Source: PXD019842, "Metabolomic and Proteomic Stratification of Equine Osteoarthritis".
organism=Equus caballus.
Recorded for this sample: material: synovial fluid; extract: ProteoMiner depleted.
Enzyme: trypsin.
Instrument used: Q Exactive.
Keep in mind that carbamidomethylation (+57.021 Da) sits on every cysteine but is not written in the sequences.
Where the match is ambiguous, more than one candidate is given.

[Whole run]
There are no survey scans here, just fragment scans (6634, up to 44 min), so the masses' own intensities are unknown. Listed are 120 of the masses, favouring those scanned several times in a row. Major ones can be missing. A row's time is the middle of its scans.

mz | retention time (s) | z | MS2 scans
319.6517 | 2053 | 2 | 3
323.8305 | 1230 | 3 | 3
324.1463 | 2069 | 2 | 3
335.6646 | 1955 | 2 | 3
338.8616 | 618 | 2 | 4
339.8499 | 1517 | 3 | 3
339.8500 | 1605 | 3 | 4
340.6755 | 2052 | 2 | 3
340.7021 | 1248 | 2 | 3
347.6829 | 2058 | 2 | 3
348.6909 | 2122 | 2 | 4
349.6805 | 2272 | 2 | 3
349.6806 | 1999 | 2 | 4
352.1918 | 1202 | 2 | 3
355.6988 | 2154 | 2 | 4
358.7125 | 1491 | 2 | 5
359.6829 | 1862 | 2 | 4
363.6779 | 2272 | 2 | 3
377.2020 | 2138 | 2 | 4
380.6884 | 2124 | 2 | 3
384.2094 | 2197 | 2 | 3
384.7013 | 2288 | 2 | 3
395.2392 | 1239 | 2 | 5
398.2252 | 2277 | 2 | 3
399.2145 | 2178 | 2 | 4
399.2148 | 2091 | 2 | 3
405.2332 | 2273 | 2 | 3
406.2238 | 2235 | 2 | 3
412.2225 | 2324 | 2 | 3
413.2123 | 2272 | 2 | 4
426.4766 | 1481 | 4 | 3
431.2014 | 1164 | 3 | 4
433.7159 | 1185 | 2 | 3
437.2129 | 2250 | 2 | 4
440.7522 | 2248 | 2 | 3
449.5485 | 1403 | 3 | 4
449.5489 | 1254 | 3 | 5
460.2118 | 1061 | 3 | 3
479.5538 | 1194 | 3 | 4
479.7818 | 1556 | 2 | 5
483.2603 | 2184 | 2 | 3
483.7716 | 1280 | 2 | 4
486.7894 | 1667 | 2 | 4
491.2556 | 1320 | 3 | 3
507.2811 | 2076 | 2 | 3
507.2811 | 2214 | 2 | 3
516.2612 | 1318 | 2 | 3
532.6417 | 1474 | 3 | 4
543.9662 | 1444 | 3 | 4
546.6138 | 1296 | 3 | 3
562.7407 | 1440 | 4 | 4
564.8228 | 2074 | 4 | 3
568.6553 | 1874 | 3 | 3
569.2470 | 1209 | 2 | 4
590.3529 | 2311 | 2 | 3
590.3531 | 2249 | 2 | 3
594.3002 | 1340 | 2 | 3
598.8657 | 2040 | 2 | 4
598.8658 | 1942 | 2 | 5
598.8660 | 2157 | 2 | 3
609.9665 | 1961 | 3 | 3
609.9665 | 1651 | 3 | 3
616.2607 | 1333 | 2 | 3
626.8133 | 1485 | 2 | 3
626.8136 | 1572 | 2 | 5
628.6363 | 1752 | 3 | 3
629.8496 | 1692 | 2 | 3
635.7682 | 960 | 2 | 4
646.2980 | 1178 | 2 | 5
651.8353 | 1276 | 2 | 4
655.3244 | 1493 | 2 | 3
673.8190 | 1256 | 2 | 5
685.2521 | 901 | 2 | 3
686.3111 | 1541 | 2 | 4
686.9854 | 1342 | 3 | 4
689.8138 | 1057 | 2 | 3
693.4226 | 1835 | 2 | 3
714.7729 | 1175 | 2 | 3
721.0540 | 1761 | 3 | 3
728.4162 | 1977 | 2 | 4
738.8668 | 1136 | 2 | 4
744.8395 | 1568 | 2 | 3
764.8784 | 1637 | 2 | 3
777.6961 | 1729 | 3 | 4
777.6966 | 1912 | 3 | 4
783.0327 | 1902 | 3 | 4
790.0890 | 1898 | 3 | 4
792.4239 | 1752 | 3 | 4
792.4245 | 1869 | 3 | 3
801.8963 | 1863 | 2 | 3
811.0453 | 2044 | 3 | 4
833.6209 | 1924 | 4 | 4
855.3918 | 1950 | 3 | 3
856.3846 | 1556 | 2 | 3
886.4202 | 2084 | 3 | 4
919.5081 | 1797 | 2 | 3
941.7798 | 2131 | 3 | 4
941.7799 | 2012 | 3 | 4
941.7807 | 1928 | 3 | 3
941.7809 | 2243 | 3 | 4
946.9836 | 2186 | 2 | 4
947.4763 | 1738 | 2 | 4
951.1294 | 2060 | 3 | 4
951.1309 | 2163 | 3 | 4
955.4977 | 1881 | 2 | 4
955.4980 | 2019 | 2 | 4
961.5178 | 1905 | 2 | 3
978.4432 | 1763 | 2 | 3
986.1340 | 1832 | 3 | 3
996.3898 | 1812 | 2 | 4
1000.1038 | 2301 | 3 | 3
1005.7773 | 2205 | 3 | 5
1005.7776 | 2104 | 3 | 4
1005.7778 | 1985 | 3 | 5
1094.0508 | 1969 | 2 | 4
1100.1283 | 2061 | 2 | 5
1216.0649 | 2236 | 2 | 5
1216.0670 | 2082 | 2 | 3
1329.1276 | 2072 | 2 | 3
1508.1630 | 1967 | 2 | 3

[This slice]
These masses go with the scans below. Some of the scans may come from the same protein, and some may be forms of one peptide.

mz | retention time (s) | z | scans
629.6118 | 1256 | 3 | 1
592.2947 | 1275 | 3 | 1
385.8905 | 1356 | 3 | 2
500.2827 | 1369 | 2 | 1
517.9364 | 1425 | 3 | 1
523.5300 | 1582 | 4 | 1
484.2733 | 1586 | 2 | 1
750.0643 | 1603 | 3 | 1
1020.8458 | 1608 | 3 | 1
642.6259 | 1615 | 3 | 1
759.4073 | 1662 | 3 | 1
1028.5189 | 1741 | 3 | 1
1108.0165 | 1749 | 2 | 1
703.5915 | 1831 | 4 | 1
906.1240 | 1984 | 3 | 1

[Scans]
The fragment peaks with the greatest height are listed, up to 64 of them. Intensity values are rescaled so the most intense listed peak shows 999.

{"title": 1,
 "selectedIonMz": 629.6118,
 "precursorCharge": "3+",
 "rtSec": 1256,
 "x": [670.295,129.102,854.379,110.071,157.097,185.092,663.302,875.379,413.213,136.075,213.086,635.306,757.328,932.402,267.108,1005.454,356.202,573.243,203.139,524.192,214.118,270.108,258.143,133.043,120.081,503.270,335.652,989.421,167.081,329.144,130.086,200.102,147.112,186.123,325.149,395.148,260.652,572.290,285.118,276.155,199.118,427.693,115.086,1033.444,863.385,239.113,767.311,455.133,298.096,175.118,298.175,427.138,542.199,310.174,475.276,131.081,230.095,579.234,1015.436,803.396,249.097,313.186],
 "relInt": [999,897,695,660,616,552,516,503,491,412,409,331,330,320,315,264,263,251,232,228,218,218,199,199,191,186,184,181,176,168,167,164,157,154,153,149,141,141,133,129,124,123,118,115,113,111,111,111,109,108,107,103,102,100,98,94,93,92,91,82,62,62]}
Annotated peaks: y1 +K = 147.112 | y2 +E = 276.155 | y3 +H = 413.213 | y4 +C = 573.243 | y5 +P = 670.295 | y5++ = 335.652 | y6 +S = 757.328 | y7 +P = 854.379 | y7++ = 427.693 | b2 +AQ = 200.102 | b3 +R = 356.202 | b4 +F = 503.270 | b5 +C = 663.302 | b7 +PD = 875.379 | b8 +G = 932.402 | b9 +T = 1033.444 | y1-H2O = 129.102 | y1-NH3 = 130.086 | y2-H2O = 258.143 | b9-H2O = 1015.436 | a4 = 475.276 | a5 = 635.306 | a9 = 1005.454 | internal PS-CO = 157.097 | internal PS-H2O = 167.081 | internal PS = 185.092 | internal PD = 213.086 | internal HE-CO = 239.113 | internal HE-H2O = 249.097 | internal HE = 267.108 | internal PDG = 270.108 | internal CH = 298.096 | internal PCH = 395.148 | internal CHE = 427.138 | internal PCHE = 524.192 | internal PSPCH = 579.234 | H immonium = 110.071 | F immonium = 120.081 | C(cam) immonium = 133.043
Peptide matches:
#1 AQRFCPDGTPSPCHEK | secure

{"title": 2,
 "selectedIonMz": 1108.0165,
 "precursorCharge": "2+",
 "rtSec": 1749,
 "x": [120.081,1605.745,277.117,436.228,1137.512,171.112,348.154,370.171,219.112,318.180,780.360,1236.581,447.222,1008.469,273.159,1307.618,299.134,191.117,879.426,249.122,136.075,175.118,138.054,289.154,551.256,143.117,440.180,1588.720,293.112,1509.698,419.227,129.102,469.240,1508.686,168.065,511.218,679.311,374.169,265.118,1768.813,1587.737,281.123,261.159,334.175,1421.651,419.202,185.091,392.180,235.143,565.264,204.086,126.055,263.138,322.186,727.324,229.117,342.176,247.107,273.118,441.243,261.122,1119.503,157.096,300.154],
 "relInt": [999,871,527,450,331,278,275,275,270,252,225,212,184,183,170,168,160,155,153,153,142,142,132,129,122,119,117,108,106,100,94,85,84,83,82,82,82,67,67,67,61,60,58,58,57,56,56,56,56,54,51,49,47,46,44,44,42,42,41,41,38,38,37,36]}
Annotated peaks: y1 +R = 175.118 | y2 +F = 322.186 | y3 +N = 436.228 | y4 +D = 551.256 | y5 +Q = 679.311 | y6 +T = 780.360 | y7 +V = 879.426 | y8 +E = 1008.469 | y9 +E = 1137.512 | y10 +V = 1236.581 | y11 +A = 1307.618 | y12 +N = 1421.651 | y13 +S = 1508.686 | y14 +P = 1605.745 | y15 +Y = 1768.813 | b2 +VA = 171.112 | b3 +F = 318.180 | b4 +E = 447.222 | y3-NH3 = 419.202 | y9-H2O = 1119.503 | y14-H2O = 1587.737 | y14-NH3 = 1588.720 | a2 = 143.117 | a4 = 419.227 | internal PS-CO = 157.096 | internal PS = 185.091 | internal AF-CO = 191.117 | internal AF = 219.112 | internal VE = 229.117 | internal FE-CO = 249.122 | internal YP = 261.122 | internal EY-CO = 265.118 | internal SNA = 273.118 | internal FE = 277.117 | internal PSN-H2O = 281.123 | internal EY = 293.112 | internal PSN = 299.134 | internal AVE = 300.154 | internal AFE = 348.154 | internal PSNA = 370.171 | internal FEY = 440.180 | internal PSNAV = 469.240 | internal AFEY = 511.218 | F immonium = 120.081 | Y immonium = 136.075 | y13 isotope = 1509.698
Peptide matches:
#1 VAFEYPSNAVEEVTQDNFR | secure

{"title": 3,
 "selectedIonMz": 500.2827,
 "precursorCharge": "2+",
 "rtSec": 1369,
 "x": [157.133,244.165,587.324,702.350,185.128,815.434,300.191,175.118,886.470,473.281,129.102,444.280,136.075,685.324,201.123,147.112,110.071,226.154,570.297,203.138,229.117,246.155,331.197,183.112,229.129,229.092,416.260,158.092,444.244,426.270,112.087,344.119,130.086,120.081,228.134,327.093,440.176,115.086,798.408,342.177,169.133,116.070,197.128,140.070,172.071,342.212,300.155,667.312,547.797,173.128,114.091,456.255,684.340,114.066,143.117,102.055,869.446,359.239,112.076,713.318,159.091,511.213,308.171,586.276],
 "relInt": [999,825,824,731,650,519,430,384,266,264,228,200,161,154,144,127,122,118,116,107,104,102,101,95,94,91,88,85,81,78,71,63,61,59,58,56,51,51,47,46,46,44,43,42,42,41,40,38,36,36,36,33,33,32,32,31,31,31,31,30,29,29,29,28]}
Annotated peaks: y1 +R = 175.118 | y2 +A = 246.155 | y3 +L = 359.239 | y4 +G = 416.260 | y5 +G = 473.281 | y6 +N = 587.324 | y7 +D = 702.350 | y8 +L = 815.434 | y9 +A = 886.470 | b2 +LA = 185.128 | y1-NH3 = 158.092 | y2-NH3 = 229.129 | y3-NH3 = 342.212 | y5-NH3 = 456.255 | y6-NH3 = 570.297 | y7-H2O = 684.340 | y7-NH3 = 685.324 | y8-NH3 = 798.408 | y9-NH3 = 869.446 | a2 = 157.133 | internal NG = 172.071 | internal LD-CO = 201.123 | internal GGL = 228.134 | internal NGG = 229.092 | internal LD = 229.117 | internal ALD = 300.155 | internal NGGL = 342.177 | internal DNGG = 344.119 | R-NH3 immonium = 112.087
Peptide matches:
#1 LALDNGGLAR | secure

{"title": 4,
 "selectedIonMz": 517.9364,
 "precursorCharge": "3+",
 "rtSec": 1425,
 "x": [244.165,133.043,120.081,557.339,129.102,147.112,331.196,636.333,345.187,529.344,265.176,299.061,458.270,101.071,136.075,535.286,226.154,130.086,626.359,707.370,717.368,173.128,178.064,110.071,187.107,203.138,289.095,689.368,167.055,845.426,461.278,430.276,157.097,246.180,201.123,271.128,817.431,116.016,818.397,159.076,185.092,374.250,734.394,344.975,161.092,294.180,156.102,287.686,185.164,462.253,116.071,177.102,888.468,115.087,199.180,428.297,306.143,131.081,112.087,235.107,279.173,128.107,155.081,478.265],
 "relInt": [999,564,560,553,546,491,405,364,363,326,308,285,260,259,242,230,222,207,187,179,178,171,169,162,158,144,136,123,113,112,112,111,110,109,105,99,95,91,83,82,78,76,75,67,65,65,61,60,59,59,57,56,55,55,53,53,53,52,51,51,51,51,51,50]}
Annotated peaks: y1 +K = 147.112 | y2 +P = 244.165 | y3 +S = 331.196 | y4 +F = 478.265 | y5 +G = 535.286 | y6 +T = 636.333 | y7 +A = 707.370 | b3 +TSR = 345.187 | b4 +L = 458.270 | b5 +V = 557.339 | b5++ = 279.173 | b6 +C = 717.368 | b7 +Q = 845.426 | y1-H2O = 129.102 | y1-NH3 = 130.086 | y2-H2O = 226.154 | y3-H2O++ = 157.097 | y8-NH3 = 818.397 | a2 = 161.092 | a4 = 430.276 | a5 = 529.344 | a7 = 817.431 | internal TG-CO = 131.081 | internal TG = 159.076 | internal SP = 185.092 | internal FS = 235.107 | internal CQ = 289.095 | internal TGF = 306.143 | Q immonium = 101.071 | R-NH3 immonium = 112.087 | F immonium = 120.081 | C(cam) immonium = 133.043
Peptide matches:
#1 TSRLVCQATGFSPK | secure

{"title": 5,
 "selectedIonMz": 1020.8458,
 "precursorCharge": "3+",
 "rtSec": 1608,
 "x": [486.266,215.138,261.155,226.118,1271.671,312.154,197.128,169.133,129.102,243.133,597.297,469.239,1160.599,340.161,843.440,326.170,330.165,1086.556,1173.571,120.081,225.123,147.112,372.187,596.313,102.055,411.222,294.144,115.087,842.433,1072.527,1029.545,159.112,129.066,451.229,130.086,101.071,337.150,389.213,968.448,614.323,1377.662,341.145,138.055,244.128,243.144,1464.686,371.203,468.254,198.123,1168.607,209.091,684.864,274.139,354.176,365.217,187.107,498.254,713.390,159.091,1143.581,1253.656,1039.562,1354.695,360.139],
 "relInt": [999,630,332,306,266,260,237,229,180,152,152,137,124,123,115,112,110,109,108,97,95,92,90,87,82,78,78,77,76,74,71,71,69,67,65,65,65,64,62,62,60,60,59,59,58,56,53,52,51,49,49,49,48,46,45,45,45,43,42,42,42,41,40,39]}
Annotated peaks: y1 +K = 147.112 | y2 +N = 261.155 | y3 +Q = 389.213 | y4 +P = 486.266 | y5 +Q = 614.323 | y6 +V = 713.390 | y7 +E = 842.433 | y9 +TE = 1072.527 | y10 +T = 1173.571 | y12 +GF = 1377.662 | y13 +S = 1464.686 | b2 +EI = 243.133 | b3 +S = 330.165 | b9 = 1086.556 | b10 +G = 1143.581 | b11 +K = 1271.671 | b12++ +P = 684.864 | y1-H2O = 129.102 | y1-NH3 = 130.086 | y2-H2O = 243.144 | y2-NH3 = 244.128 | y3-H2O = 371.203 | y3-NH3 = 372.187 | y4-H2O = 468.254 | y4-NH3 = 469.239 | y5-NH3 = 597.297 | b2-H2O = 225.123 | b3-H2O = 312.154 | b4-H2O = 411.222 | b5-H2O = 498.254 | b11-H2O = 1253.656 | a1 = 102.055 | a2 = 215.138 | internal SV-CO = 159.112 | internal PV-CO = 169.133 | internal SV = 187.107 | internal PV = 197.128 | internal QP-CO = 198.123 | internal QP = 226.118 | internal SVS = 274.139 | internal PVE = 326.170 | internal PQN = 340.161 | internal QPQ = 354.176 | internal TEE = 360.139 | Q immonium = 101.071 | F immonium = 120.081 | W immonium = 159.091
Peptide matches:
#1 EISVSWLRDGKPVESGFTTEEVQPQNK | secure

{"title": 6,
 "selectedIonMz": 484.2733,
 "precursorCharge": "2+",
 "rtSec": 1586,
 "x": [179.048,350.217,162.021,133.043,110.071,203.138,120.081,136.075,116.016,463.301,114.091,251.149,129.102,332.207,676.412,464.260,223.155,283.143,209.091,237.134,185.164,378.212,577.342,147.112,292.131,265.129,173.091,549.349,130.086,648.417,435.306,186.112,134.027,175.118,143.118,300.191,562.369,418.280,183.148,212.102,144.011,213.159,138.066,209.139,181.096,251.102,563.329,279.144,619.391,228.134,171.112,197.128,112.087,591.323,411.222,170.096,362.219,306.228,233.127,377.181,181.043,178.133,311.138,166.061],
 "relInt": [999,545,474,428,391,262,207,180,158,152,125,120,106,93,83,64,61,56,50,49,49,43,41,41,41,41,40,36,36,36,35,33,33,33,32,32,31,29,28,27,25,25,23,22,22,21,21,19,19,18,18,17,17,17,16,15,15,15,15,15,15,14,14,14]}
Annotated peaks: y1 +C = 179.048 | y2 +L = 292.131 | b2 +IV = 213.159 | b3 +H = 350.217 | b4 +L = 463.301 | b5 +V = 562.369 | b6 +G = 619.391 | b7 +G = 676.412 | b3-H2O = 332.207 | a2 = 185.164 | a4 = 435.306 | a7 = 648.417 | internal GL-CO = 143.118 | internal GL = 171.112 | internal VH-CO = 209.139 | internal HL-CO = 223.155 | internal GGL = 228.134 | internal VH = 237.134 | internal HL = 251.149 | H immonium = 110.071 | C(cam) immonium = 133.043
Peptide matches:
#1 IVHLVGGLC | secure

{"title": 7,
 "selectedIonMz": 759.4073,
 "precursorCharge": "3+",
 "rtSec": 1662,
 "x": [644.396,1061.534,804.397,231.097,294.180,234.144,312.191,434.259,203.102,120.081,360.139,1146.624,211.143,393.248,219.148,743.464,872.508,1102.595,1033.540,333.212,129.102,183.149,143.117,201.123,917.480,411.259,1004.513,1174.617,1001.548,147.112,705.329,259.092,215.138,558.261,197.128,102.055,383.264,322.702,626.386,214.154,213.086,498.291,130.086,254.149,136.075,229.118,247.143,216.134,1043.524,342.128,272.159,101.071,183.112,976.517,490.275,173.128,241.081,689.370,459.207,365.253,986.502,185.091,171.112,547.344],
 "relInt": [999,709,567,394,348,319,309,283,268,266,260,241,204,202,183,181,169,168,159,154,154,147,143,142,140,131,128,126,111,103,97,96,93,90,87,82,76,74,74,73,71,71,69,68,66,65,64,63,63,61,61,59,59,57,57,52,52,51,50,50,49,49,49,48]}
Annotated peaks: y1 +K = 147.112 | y2 +S = 234.144 | y3 +V = 333.212 | y4 +T = 434.259 | y5 +L = 547.344 | y6 +P = 644.396 | y6++ = 322.702 | y7 +V = 743.464 | y8 +E = 872.508 | y9 +E = 1001.548 | y10 +T = 1102.595 | b2 +VF = 247.143 | b4 +SR = 490.275 | b6 +QA = 689.370 | b7 +D = 804.397 | b8 +L = 917.480 | b9 +S = 1004.513 | b10 +G = 1061.534 | b11 +I = 1174.617 | y1-H2O = 129.102 | y1-NH3 = 130.086 | y2-H2O = 216.134 | y6-H2O = 626.386 | b9-H2O = 986.502 | b10-H2O = 1043.524 | a2 = 219.148 | a9 = 976.517 | a10 = 1033.540 | a11 = 1146.624 | internal GI-CO = 143.117 | internal GI = 171.112 | internal LS-CO = 173.128 | internal LS-H2O = 183.112 | internal PL-CO = 183.149 | internal VP = 197.128 | internal LS = 201.123 | internal TE-CO = 203.102 | internal PL = 211.143 | internal TE-H2O = 213.086 | internal IT = 215.138 | internal DL = 229.118 | internal TE = 231.097 | internal EE-H2O = 241.081 | internal GIT-H2O = 254.149 | internal EE = 259.092 | internal GIT = 272.159 | internal PLT-H2O = 294.180 | internal PLT = 312.191 | internal TEE-H2O = 342.128 | internal TEE = 360.139 | internal VPLT = 411.259 | internal TEEV = 459.207 | internal PLTVS = 498.291 | Q immonium = 101.071 | E immonium = 102.055 | F immonium = 120.081
Peptide matches:
#1 VFSRQADLSGITEEVPLTVSK | secure

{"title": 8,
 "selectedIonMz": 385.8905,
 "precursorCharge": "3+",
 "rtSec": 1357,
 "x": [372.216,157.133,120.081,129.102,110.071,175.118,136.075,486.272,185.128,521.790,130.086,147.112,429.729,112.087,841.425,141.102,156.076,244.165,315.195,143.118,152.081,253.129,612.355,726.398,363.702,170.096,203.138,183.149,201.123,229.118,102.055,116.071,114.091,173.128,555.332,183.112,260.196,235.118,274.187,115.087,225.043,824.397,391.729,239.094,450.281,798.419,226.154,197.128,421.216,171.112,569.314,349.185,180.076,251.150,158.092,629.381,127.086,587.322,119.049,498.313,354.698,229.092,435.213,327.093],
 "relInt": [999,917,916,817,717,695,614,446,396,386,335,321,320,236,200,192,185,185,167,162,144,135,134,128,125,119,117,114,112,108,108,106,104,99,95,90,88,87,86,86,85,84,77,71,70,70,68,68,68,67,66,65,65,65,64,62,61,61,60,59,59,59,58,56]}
Against scan 3, the neutral mass is about 156.10 Da heavier. Shared peaks include that scan's b2 and y1. Moved by the same mass: that scan's y5 to 629.381 (y6 here).
Annotated peaks: y1 +R = 175.118 | y6 = 629.381 | y6++ = 315.195 | y7++ +N = 372.216 | y8++ +D = 429.729 | y9++ +L = 486.272 | y10++ +A = 521.790 | b2 +LA = 185.128 | y1-NH3 = 158.092 | y4-NH3 = 498.313 | y5-NH3 = 555.332 | y6-NH3 = 612.355 | y7-NH3 = 726.398 | y7-NH3++ = 363.702 | y8-NH3 = 841.425 | y8-NH3++ = 421.216 | a2 = 157.133 | internal GL-CO = 143.118 | internal GL = 171.112 | internal LD-CO = 201.123 | internal NGG = 229.092 | internal LD = 229.118 | R-NH3 immonium = 112.087
Peptide matches:
#1 LALDNGGLARR | secure

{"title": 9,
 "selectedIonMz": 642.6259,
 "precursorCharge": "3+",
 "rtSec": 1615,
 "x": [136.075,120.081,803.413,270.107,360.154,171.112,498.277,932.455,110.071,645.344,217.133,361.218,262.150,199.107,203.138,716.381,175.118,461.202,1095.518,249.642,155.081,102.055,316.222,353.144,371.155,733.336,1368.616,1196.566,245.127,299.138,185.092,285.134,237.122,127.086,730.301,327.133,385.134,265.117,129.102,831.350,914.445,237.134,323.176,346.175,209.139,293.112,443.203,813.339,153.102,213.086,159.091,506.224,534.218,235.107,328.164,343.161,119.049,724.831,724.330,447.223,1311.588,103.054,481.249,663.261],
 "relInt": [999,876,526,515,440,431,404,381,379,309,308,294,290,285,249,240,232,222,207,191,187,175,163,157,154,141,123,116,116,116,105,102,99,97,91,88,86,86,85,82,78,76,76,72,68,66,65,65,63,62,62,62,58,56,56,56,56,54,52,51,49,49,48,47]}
Annotated peaks: y1 +R = 175.118 | y2 +S = 262.150 | y3 +V = 361.218 | y4 +H = 498.277 | y4++ = 249.642 | y5 +F = 645.344 | y5++ = 323.176 | y6 +A = 716.381 | y7 +S = 803.413 | y8 +E = 932.455 | y9 +Y = 1095.518 | y10 +T = 1196.566 | y11 +D = 1311.588 | y12 +G = 1368.616 | y13++ +P = 733.336 | b2 +TP = 199.107 | b3 +F = 346.175 | b4 +D = 461.202 | b7 +PGD = 730.301 | b8 +T = 831.350 | y4-NH3 = 481.249 | y8-H2O = 914.445 | y13-H2O++ = 724.330 | b3-H2O = 328.164 | b8-H2O = 813.339 | a2 = 171.112 | internal PG-CO = 127.086 | internal PG = 155.081 | internal DP-CO = 185.092 | internal HV-CO = 209.139 | internal DP = 213.086 | internal PF-CO = 217.133 | internal TY-CO = 237.122 | internal HV = 237.134 | internal PF = 245.127 | internal TY = 265.117 | internal DPG = 270.107 | internal FH = 285.134 | internal YE = 293.112 | internal PFD = 360.154 | internal PGDT = 371.155 | internal DPGD = 385.134 | internal SAFH = 443.203 | internal PGDTY = 534.218 | internal PGDTYE = 663.261 | E immonium = 102.055 | H immonium = 110.071 | F immonium = 120.081 | Y immonium = 136.075 | y13-H2O++ isotope = 724.831
Peptide matches:
#1 TPFDPGDTYESAFHVSR | secure

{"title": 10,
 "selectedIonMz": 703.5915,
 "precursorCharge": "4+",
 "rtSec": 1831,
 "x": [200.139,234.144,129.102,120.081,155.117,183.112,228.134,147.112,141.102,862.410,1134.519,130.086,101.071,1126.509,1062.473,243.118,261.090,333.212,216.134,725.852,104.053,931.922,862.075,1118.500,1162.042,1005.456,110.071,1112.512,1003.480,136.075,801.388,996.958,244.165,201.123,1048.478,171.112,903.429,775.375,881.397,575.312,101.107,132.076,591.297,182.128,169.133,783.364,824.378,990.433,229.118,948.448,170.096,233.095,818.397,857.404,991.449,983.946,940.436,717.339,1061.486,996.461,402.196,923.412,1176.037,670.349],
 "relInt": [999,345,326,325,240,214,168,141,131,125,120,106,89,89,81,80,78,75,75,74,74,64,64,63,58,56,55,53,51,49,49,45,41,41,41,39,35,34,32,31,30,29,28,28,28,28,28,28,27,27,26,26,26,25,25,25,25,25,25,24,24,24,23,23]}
Annotated peaks: y1 +K = 147.112 | y2 +S = 234.144 | y3 +V = 333.212 | y5 +NQ = 575.312 | y13++ = 725.852 | y14++ +D = 783.364 | y21+++ = 775.375 | y22+++ +E = 818.397 | y23+++ +M = 862.075 | b2 +NI = 228.134 | b21++ = 1176.037 | y1-H2O = 129.102 | y1-NH3 = 130.086 | y2-H2O = 216.134 | y13-NH3++ = 717.339 | a2 = 200.139 | internal EV-CO = 201.123 | internal EV = 229.118 | internal ME-CO = 233.095 | internal ME = 261.090 | Q immonium = 101.071 | K immonium = 101.107 | M immonium = 104.053 | F immonium = 120.081 | y23+++ isotope = 862.410
Peptide matches:
#1 NIMEVLRGDFADAGNRDNTFNQVSK | probable

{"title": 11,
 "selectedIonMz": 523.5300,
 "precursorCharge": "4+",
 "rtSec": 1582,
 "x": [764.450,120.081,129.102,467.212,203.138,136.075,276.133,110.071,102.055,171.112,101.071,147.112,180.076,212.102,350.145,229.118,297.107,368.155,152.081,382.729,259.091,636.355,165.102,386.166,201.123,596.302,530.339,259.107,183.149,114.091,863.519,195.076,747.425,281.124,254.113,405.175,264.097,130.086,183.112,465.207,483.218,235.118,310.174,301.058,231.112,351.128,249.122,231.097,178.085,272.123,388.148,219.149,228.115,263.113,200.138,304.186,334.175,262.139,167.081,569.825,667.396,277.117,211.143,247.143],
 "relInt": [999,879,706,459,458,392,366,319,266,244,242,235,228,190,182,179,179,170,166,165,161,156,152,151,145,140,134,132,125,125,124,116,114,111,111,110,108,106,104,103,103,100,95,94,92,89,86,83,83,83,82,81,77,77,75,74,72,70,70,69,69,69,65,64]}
Annotated peaks: y1 +K = 147.112 | y4 +NRL = 530.339 | y5 +H = 667.396 | y6 +P = 764.450 | y6++ = 382.729 | y7 +V = 863.519 | y9++ +FQ = 569.825 | b2 +NP = 212.102 | b4 +SS = 386.166 | b5 +P = 483.218 | b6 +I = 596.302 | y1-H2O = 129.102 | y1-NH3 = 130.086 | y3-NH3++ = 200.138 | y6-NH3 = 747.425 | b2-NH3 = 195.076 | b3-H2O = 281.124 | b4-H2O = 368.155 | b5-H2O = 465.207 | internal PSS-H2O = 254.113 | internal PSS = 272.123 | internal EFQ = 405.175 | Q immonium = 101.071 | E immonium = 102.055 | H immonium = 110.071 | F immonium = 120.081
Peptide matches:
#1 NPSSPIVEEFQVPHNRLK | secure

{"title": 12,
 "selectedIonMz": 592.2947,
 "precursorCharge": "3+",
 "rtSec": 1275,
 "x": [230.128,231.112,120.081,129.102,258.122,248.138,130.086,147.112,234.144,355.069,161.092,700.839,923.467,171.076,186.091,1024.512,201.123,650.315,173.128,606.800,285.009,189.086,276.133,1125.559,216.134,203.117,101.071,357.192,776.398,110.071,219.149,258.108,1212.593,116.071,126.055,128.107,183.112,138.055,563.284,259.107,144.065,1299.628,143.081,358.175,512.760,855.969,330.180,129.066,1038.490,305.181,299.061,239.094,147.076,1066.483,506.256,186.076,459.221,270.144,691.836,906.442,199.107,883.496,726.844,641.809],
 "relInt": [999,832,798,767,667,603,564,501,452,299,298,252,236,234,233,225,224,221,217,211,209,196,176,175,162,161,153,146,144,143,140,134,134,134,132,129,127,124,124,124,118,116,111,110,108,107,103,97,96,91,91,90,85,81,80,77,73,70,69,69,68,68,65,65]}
Annotated peaks: y1 +K = 147.112 | y2 +S = 234.144 | y3 +A = 305.181 | y6 +GGS = 506.256 | y8 +NR = 776.398 | y9 +F = 923.467 | y10 +T = 1024.512 | y10++ = 512.760 | y11 +T = 1125.559 | y12 +S = 1212.593 | y12++ = 606.800 | y13 +S = 1299.628 | y14++ +T = 700.839 | b2 +QF = 276.133 | b5 +VTS = 563.284 | b6 +S = 650.315 | y1-H2O = 129.102 | y1-NH3 = 130.086 | y2-H2O = 216.134 | y9-NH3 = 906.442 | y13-NH3++ = 641.809 | y14-H2O++ = 691.836 | b2-H2O = 258.122 | b2-NH3 = 259.107 | b3-H2O = 357.192 | b3-NH3 = 358.175 | b4-NH3 = 459.221 | b14-H2O++ = 726.844 | a1 = 101.071 | a2 = 248.138 | internal TS-CO = 161.092 | internal TS-H2O = 171.076 | internal VT-CO = 173.128 | internal VT-H2O = 183.112 | internal TS = 189.086 | internal VT = 201.123 | F immonium = 120.081
Peptide matches:
#1 QFVTSSTTFNRGGSASK | secure

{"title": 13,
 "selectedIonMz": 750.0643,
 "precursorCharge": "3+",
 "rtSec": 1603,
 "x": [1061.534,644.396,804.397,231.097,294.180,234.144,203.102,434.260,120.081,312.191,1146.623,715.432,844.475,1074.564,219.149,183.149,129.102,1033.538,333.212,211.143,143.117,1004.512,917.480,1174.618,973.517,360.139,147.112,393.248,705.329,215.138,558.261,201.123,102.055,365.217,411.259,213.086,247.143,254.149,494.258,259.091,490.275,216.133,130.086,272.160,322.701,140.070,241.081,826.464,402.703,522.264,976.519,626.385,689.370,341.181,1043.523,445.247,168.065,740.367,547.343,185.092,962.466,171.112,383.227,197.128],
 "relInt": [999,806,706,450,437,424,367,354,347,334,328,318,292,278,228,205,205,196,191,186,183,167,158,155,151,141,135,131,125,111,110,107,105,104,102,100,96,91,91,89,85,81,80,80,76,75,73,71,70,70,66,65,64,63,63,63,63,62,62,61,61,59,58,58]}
Annotated peaks: y1 +K = 147.112 | y2 +S = 234.144 | y3 +V = 333.212 | y4 +T = 434.260 | y5 +L = 547.343 | y6 +P = 644.396 | y6++ = 322.701 | y7 +A = 715.432 | y8 +E = 844.475 | y9 +E = 973.517 | y10 +T = 1074.564 | b2 +VF = 247.143 | b4 +SR = 490.275 | b6 +QA = 689.370 | b7 +D = 804.397 | b7++ = 402.703 | b8 +L = 917.480 | b9 +S = 1004.512 | b10 +G = 1061.534 | b11 +I = 1174.618 | y1-H2O = 129.102 | y1-NH3 = 130.086 | y2-H2O = 216.133 | y6-H2O = 626.385 | y8-H2O = 826.464 | b10-H2O = 1043.523 | b10-H2O++ = 522.264 | a2 = 219.149 | a9 = 976.519 | a10 = 1033.538 | a11 = 1146.623 | internal GI-CO = 143.117 | internal GI = 171.112 | internal PL-CO = 183.149 | internal IT-H2O = 197.128 | internal LS = 201.123 | internal TE-CO = 203.102 | internal PL = 211.143 | internal TE-H2O = 213.086 | internal IT = 215.138 | internal TE = 231.097 | internal EE-H2O = 241.081 | internal GIT-H2O = 254.149 | internal EE = 259.091 | internal GIT = 272.160 | internal PLT-H2O = 294.180 | internal PLT = 312.191 | internal TEE = 360.139 | internal APLT = 383.227 | internal PLTV = 411.259 | E immonium = 102.055 | F immonium = 120.081
Peptide matches:
#1 VFSRQADLSGITEEAPLTVSK | secure

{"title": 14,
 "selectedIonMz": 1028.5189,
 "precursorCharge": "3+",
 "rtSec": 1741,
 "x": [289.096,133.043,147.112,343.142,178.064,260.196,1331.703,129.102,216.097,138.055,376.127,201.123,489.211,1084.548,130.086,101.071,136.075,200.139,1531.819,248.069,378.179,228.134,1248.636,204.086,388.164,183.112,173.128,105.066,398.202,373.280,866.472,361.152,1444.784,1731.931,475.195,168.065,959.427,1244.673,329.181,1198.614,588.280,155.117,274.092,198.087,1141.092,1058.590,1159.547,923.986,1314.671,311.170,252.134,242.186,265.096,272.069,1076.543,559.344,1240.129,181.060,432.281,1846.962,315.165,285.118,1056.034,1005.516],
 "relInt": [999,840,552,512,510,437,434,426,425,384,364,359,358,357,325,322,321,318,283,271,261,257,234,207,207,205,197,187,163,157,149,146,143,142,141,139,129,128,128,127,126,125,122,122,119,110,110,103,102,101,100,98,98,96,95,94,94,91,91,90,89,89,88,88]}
Annotated peaks: y1 +K = 147.112 | y2 +L = 260.196 | y3 +I = 373.280 | y5 +GE = 559.344 | y9 = 1058.590 | y10 +W = 1244.673 | y11 +S = 1331.703 | y12 +I = 1444.784 | y13 +S = 1531.819 | y15 +SL = 1731.931 | y15++ = 866.472 | y16 +D = 1846.962 | y16++ = 923.986 | y17++ +Y = 1005.516 | y18++ +T = 1056.034 | y19++ +G = 1084.548 | y20++ +L = 1141.092 | y22++ +TN = 1248.636 | b2 +LS = 201.123 | b3 +C = 361.152 | b4 +Q = 489.211 | b5 +V = 588.280 | y1-H2O = 129.102 | y1-NH3 = 130.086 | y2-H2O = 242.186 | y11-NH3 = 1314.671 | y22-NH3++ = 1240.129 | b2-H2O = 183.112 | b3-H2O = 343.142 | a2 = 173.128 | internal TN-H2O = 198.087 | internal QV-CO = 200.139 | internal TN = 216.097 | internal QV = 228.134 | internal SC = 248.069 | internal CQ = 289.096 | internal QVT-H2O = 311.170 | internal VTN = 315.165 | internal QVT = 329.181 | internal SCQ = 376.127 | internal CQV = 388.164 | internal SCQV = 475.195 | Q immonium = 101.071 | C(cam) immonium = 133.043 | Y immonium = 136.075
Peptide matches:
#1 LSCQVTNLGTYDSLSISWTRQNGEILK | secure

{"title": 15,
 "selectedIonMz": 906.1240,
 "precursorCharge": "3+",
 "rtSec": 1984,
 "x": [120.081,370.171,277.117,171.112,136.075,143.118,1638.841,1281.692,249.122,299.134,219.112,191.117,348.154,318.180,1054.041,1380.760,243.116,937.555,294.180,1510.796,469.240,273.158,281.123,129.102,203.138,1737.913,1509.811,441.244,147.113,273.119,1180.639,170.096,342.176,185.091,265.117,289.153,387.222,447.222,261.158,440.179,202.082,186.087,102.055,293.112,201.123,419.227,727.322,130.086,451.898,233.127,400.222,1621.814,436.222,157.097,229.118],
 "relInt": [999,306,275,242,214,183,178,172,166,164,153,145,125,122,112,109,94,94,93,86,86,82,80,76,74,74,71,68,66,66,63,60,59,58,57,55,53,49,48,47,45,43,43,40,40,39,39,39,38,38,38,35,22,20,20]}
Relative to scan 2, this peptide measures about 501.33 Da heavier. Shared peaks include scan 2's b2, b3 and b4. Moved by the same mass: scan 2's y3 to 937.555 (y7 here), y5 to 1180.639 (y9 here), y6 to 1281.692 (y10 here), y7 to 1380.760 (y11 here), y8 to 1509.811 (y12 here).
Annotated peaks: y1 +K = 147.113 | y2 +F = 294.180 | y7 = 937.555 | y9 +QD = 1180.639 | y10 +T = 1281.692 | y11 +V = 1380.760 | y12 +E = 1509.811 | y13 +E = 1638.841 | y14 +V = 1737.913 | y18++ = 1054.041 | b2 +VA = 171.112 | b3 +F = 318.180 | b4 +E = 447.222 | y1-H2O = 129.102 | y1-NH3 = 130.086 | y13-NH3 = 1621.814 | a2 = 143.118 | a4 = 419.227 | internal PS-CO = 157.097 | internal PS = 185.091 | internal NA = 186.087 | internal AF-CO = 191.117 | internal VT = 201.123 | internal SN = 202.082 | internal AF = 219.112 | internal VE = 229.118 | internal FE-CO = 249.122 | internal LF = 261.158 | internal EY-CO = 265.117 | internal SNA = 273.119 | internal FE = 277.117 | internal PSN-H2O = 281.123 | internal EY = 293.112 | internal PSN = 299.134 | internal AFE = 348.154 | internal PSNA = 370.171 | internal FEY = 440.179 | internal PSNAV = 469.240 | E immonium = 102.055 | F immonium = 120.081 | Y immonium = 136.075
Peptide matches:
#1 VAFEYPSNAVEEVTQDNFRLLFK | secure

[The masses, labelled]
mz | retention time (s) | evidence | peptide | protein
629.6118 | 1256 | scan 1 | AQRFCPDGTPSPCHEK | COMP
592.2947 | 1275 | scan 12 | QFVTSSTTFNRGGSASK | FGA
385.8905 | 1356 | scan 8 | LALDNGGLARR | ITIH4
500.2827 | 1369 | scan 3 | LALDNGGLAR | ITIH4
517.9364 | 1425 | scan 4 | TSRLVCQATGFSPK | IGHM
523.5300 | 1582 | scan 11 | NPSSPIVEEFQVPHNRLK | C1S
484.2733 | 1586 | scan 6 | IVHLVGGLC | SERPINA3
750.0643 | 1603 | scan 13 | VFSRQADLSGITEEAPLTVSK | a variant or close relative of SERPINA1
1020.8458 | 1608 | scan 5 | EISVSWLRDGKPVESGFTTEEVQPQNK | IGHM
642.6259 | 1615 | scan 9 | TPFDPGDTYESAFHVSR | SERPINA3
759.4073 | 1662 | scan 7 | VFSRQADLSGITEEVPLTVSK | SERPINA1
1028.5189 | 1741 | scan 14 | LSCQVTNLGTYDSLSISWTRQNGEILK | IGHM
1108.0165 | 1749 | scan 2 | VAFEYPSNAVEEVTQDNFR | ITIH4
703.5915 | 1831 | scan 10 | NIMEVLRGDFADAGNRDNTFNQVSK | FGA
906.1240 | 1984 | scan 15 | VAFEYPSNAVEEVTQDNFRLLFK | ITIH4

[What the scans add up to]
- Scans 2, 3, 8 and 15: 4 peptides of Inter-alpha-trypsin inhibitor heavy chain 4 (ITIH4, A0A3Q2H3F6). These scans cover residues 505-515 and 541-563 of its 984 residues.
- Scans 4, 5 and 14: 3 peptides of Ig mu chain C region (IGHM, A0A3Q2H908). These scans cover residues 256-296 and 369-395 of its 601 residues.
- Scans 6 and 9: 2 peptides of Serpin family A member 3 (SERPINA3, F6ZLR1). These scans cover residues 242-250 and 269-285 of its 474 residues.
- Scans 7 and 13: 2 peptides of Serpin family A member 1 (SERPINA1, A0A5F5PRE7) or of its close relatives.
- Scans 10 and 12: 2 peptides of Fibrinogen alpha chain (FGA, A0A3Q2HTG2). These scans cover residues 105-129 and 669-685 of its 733 residues.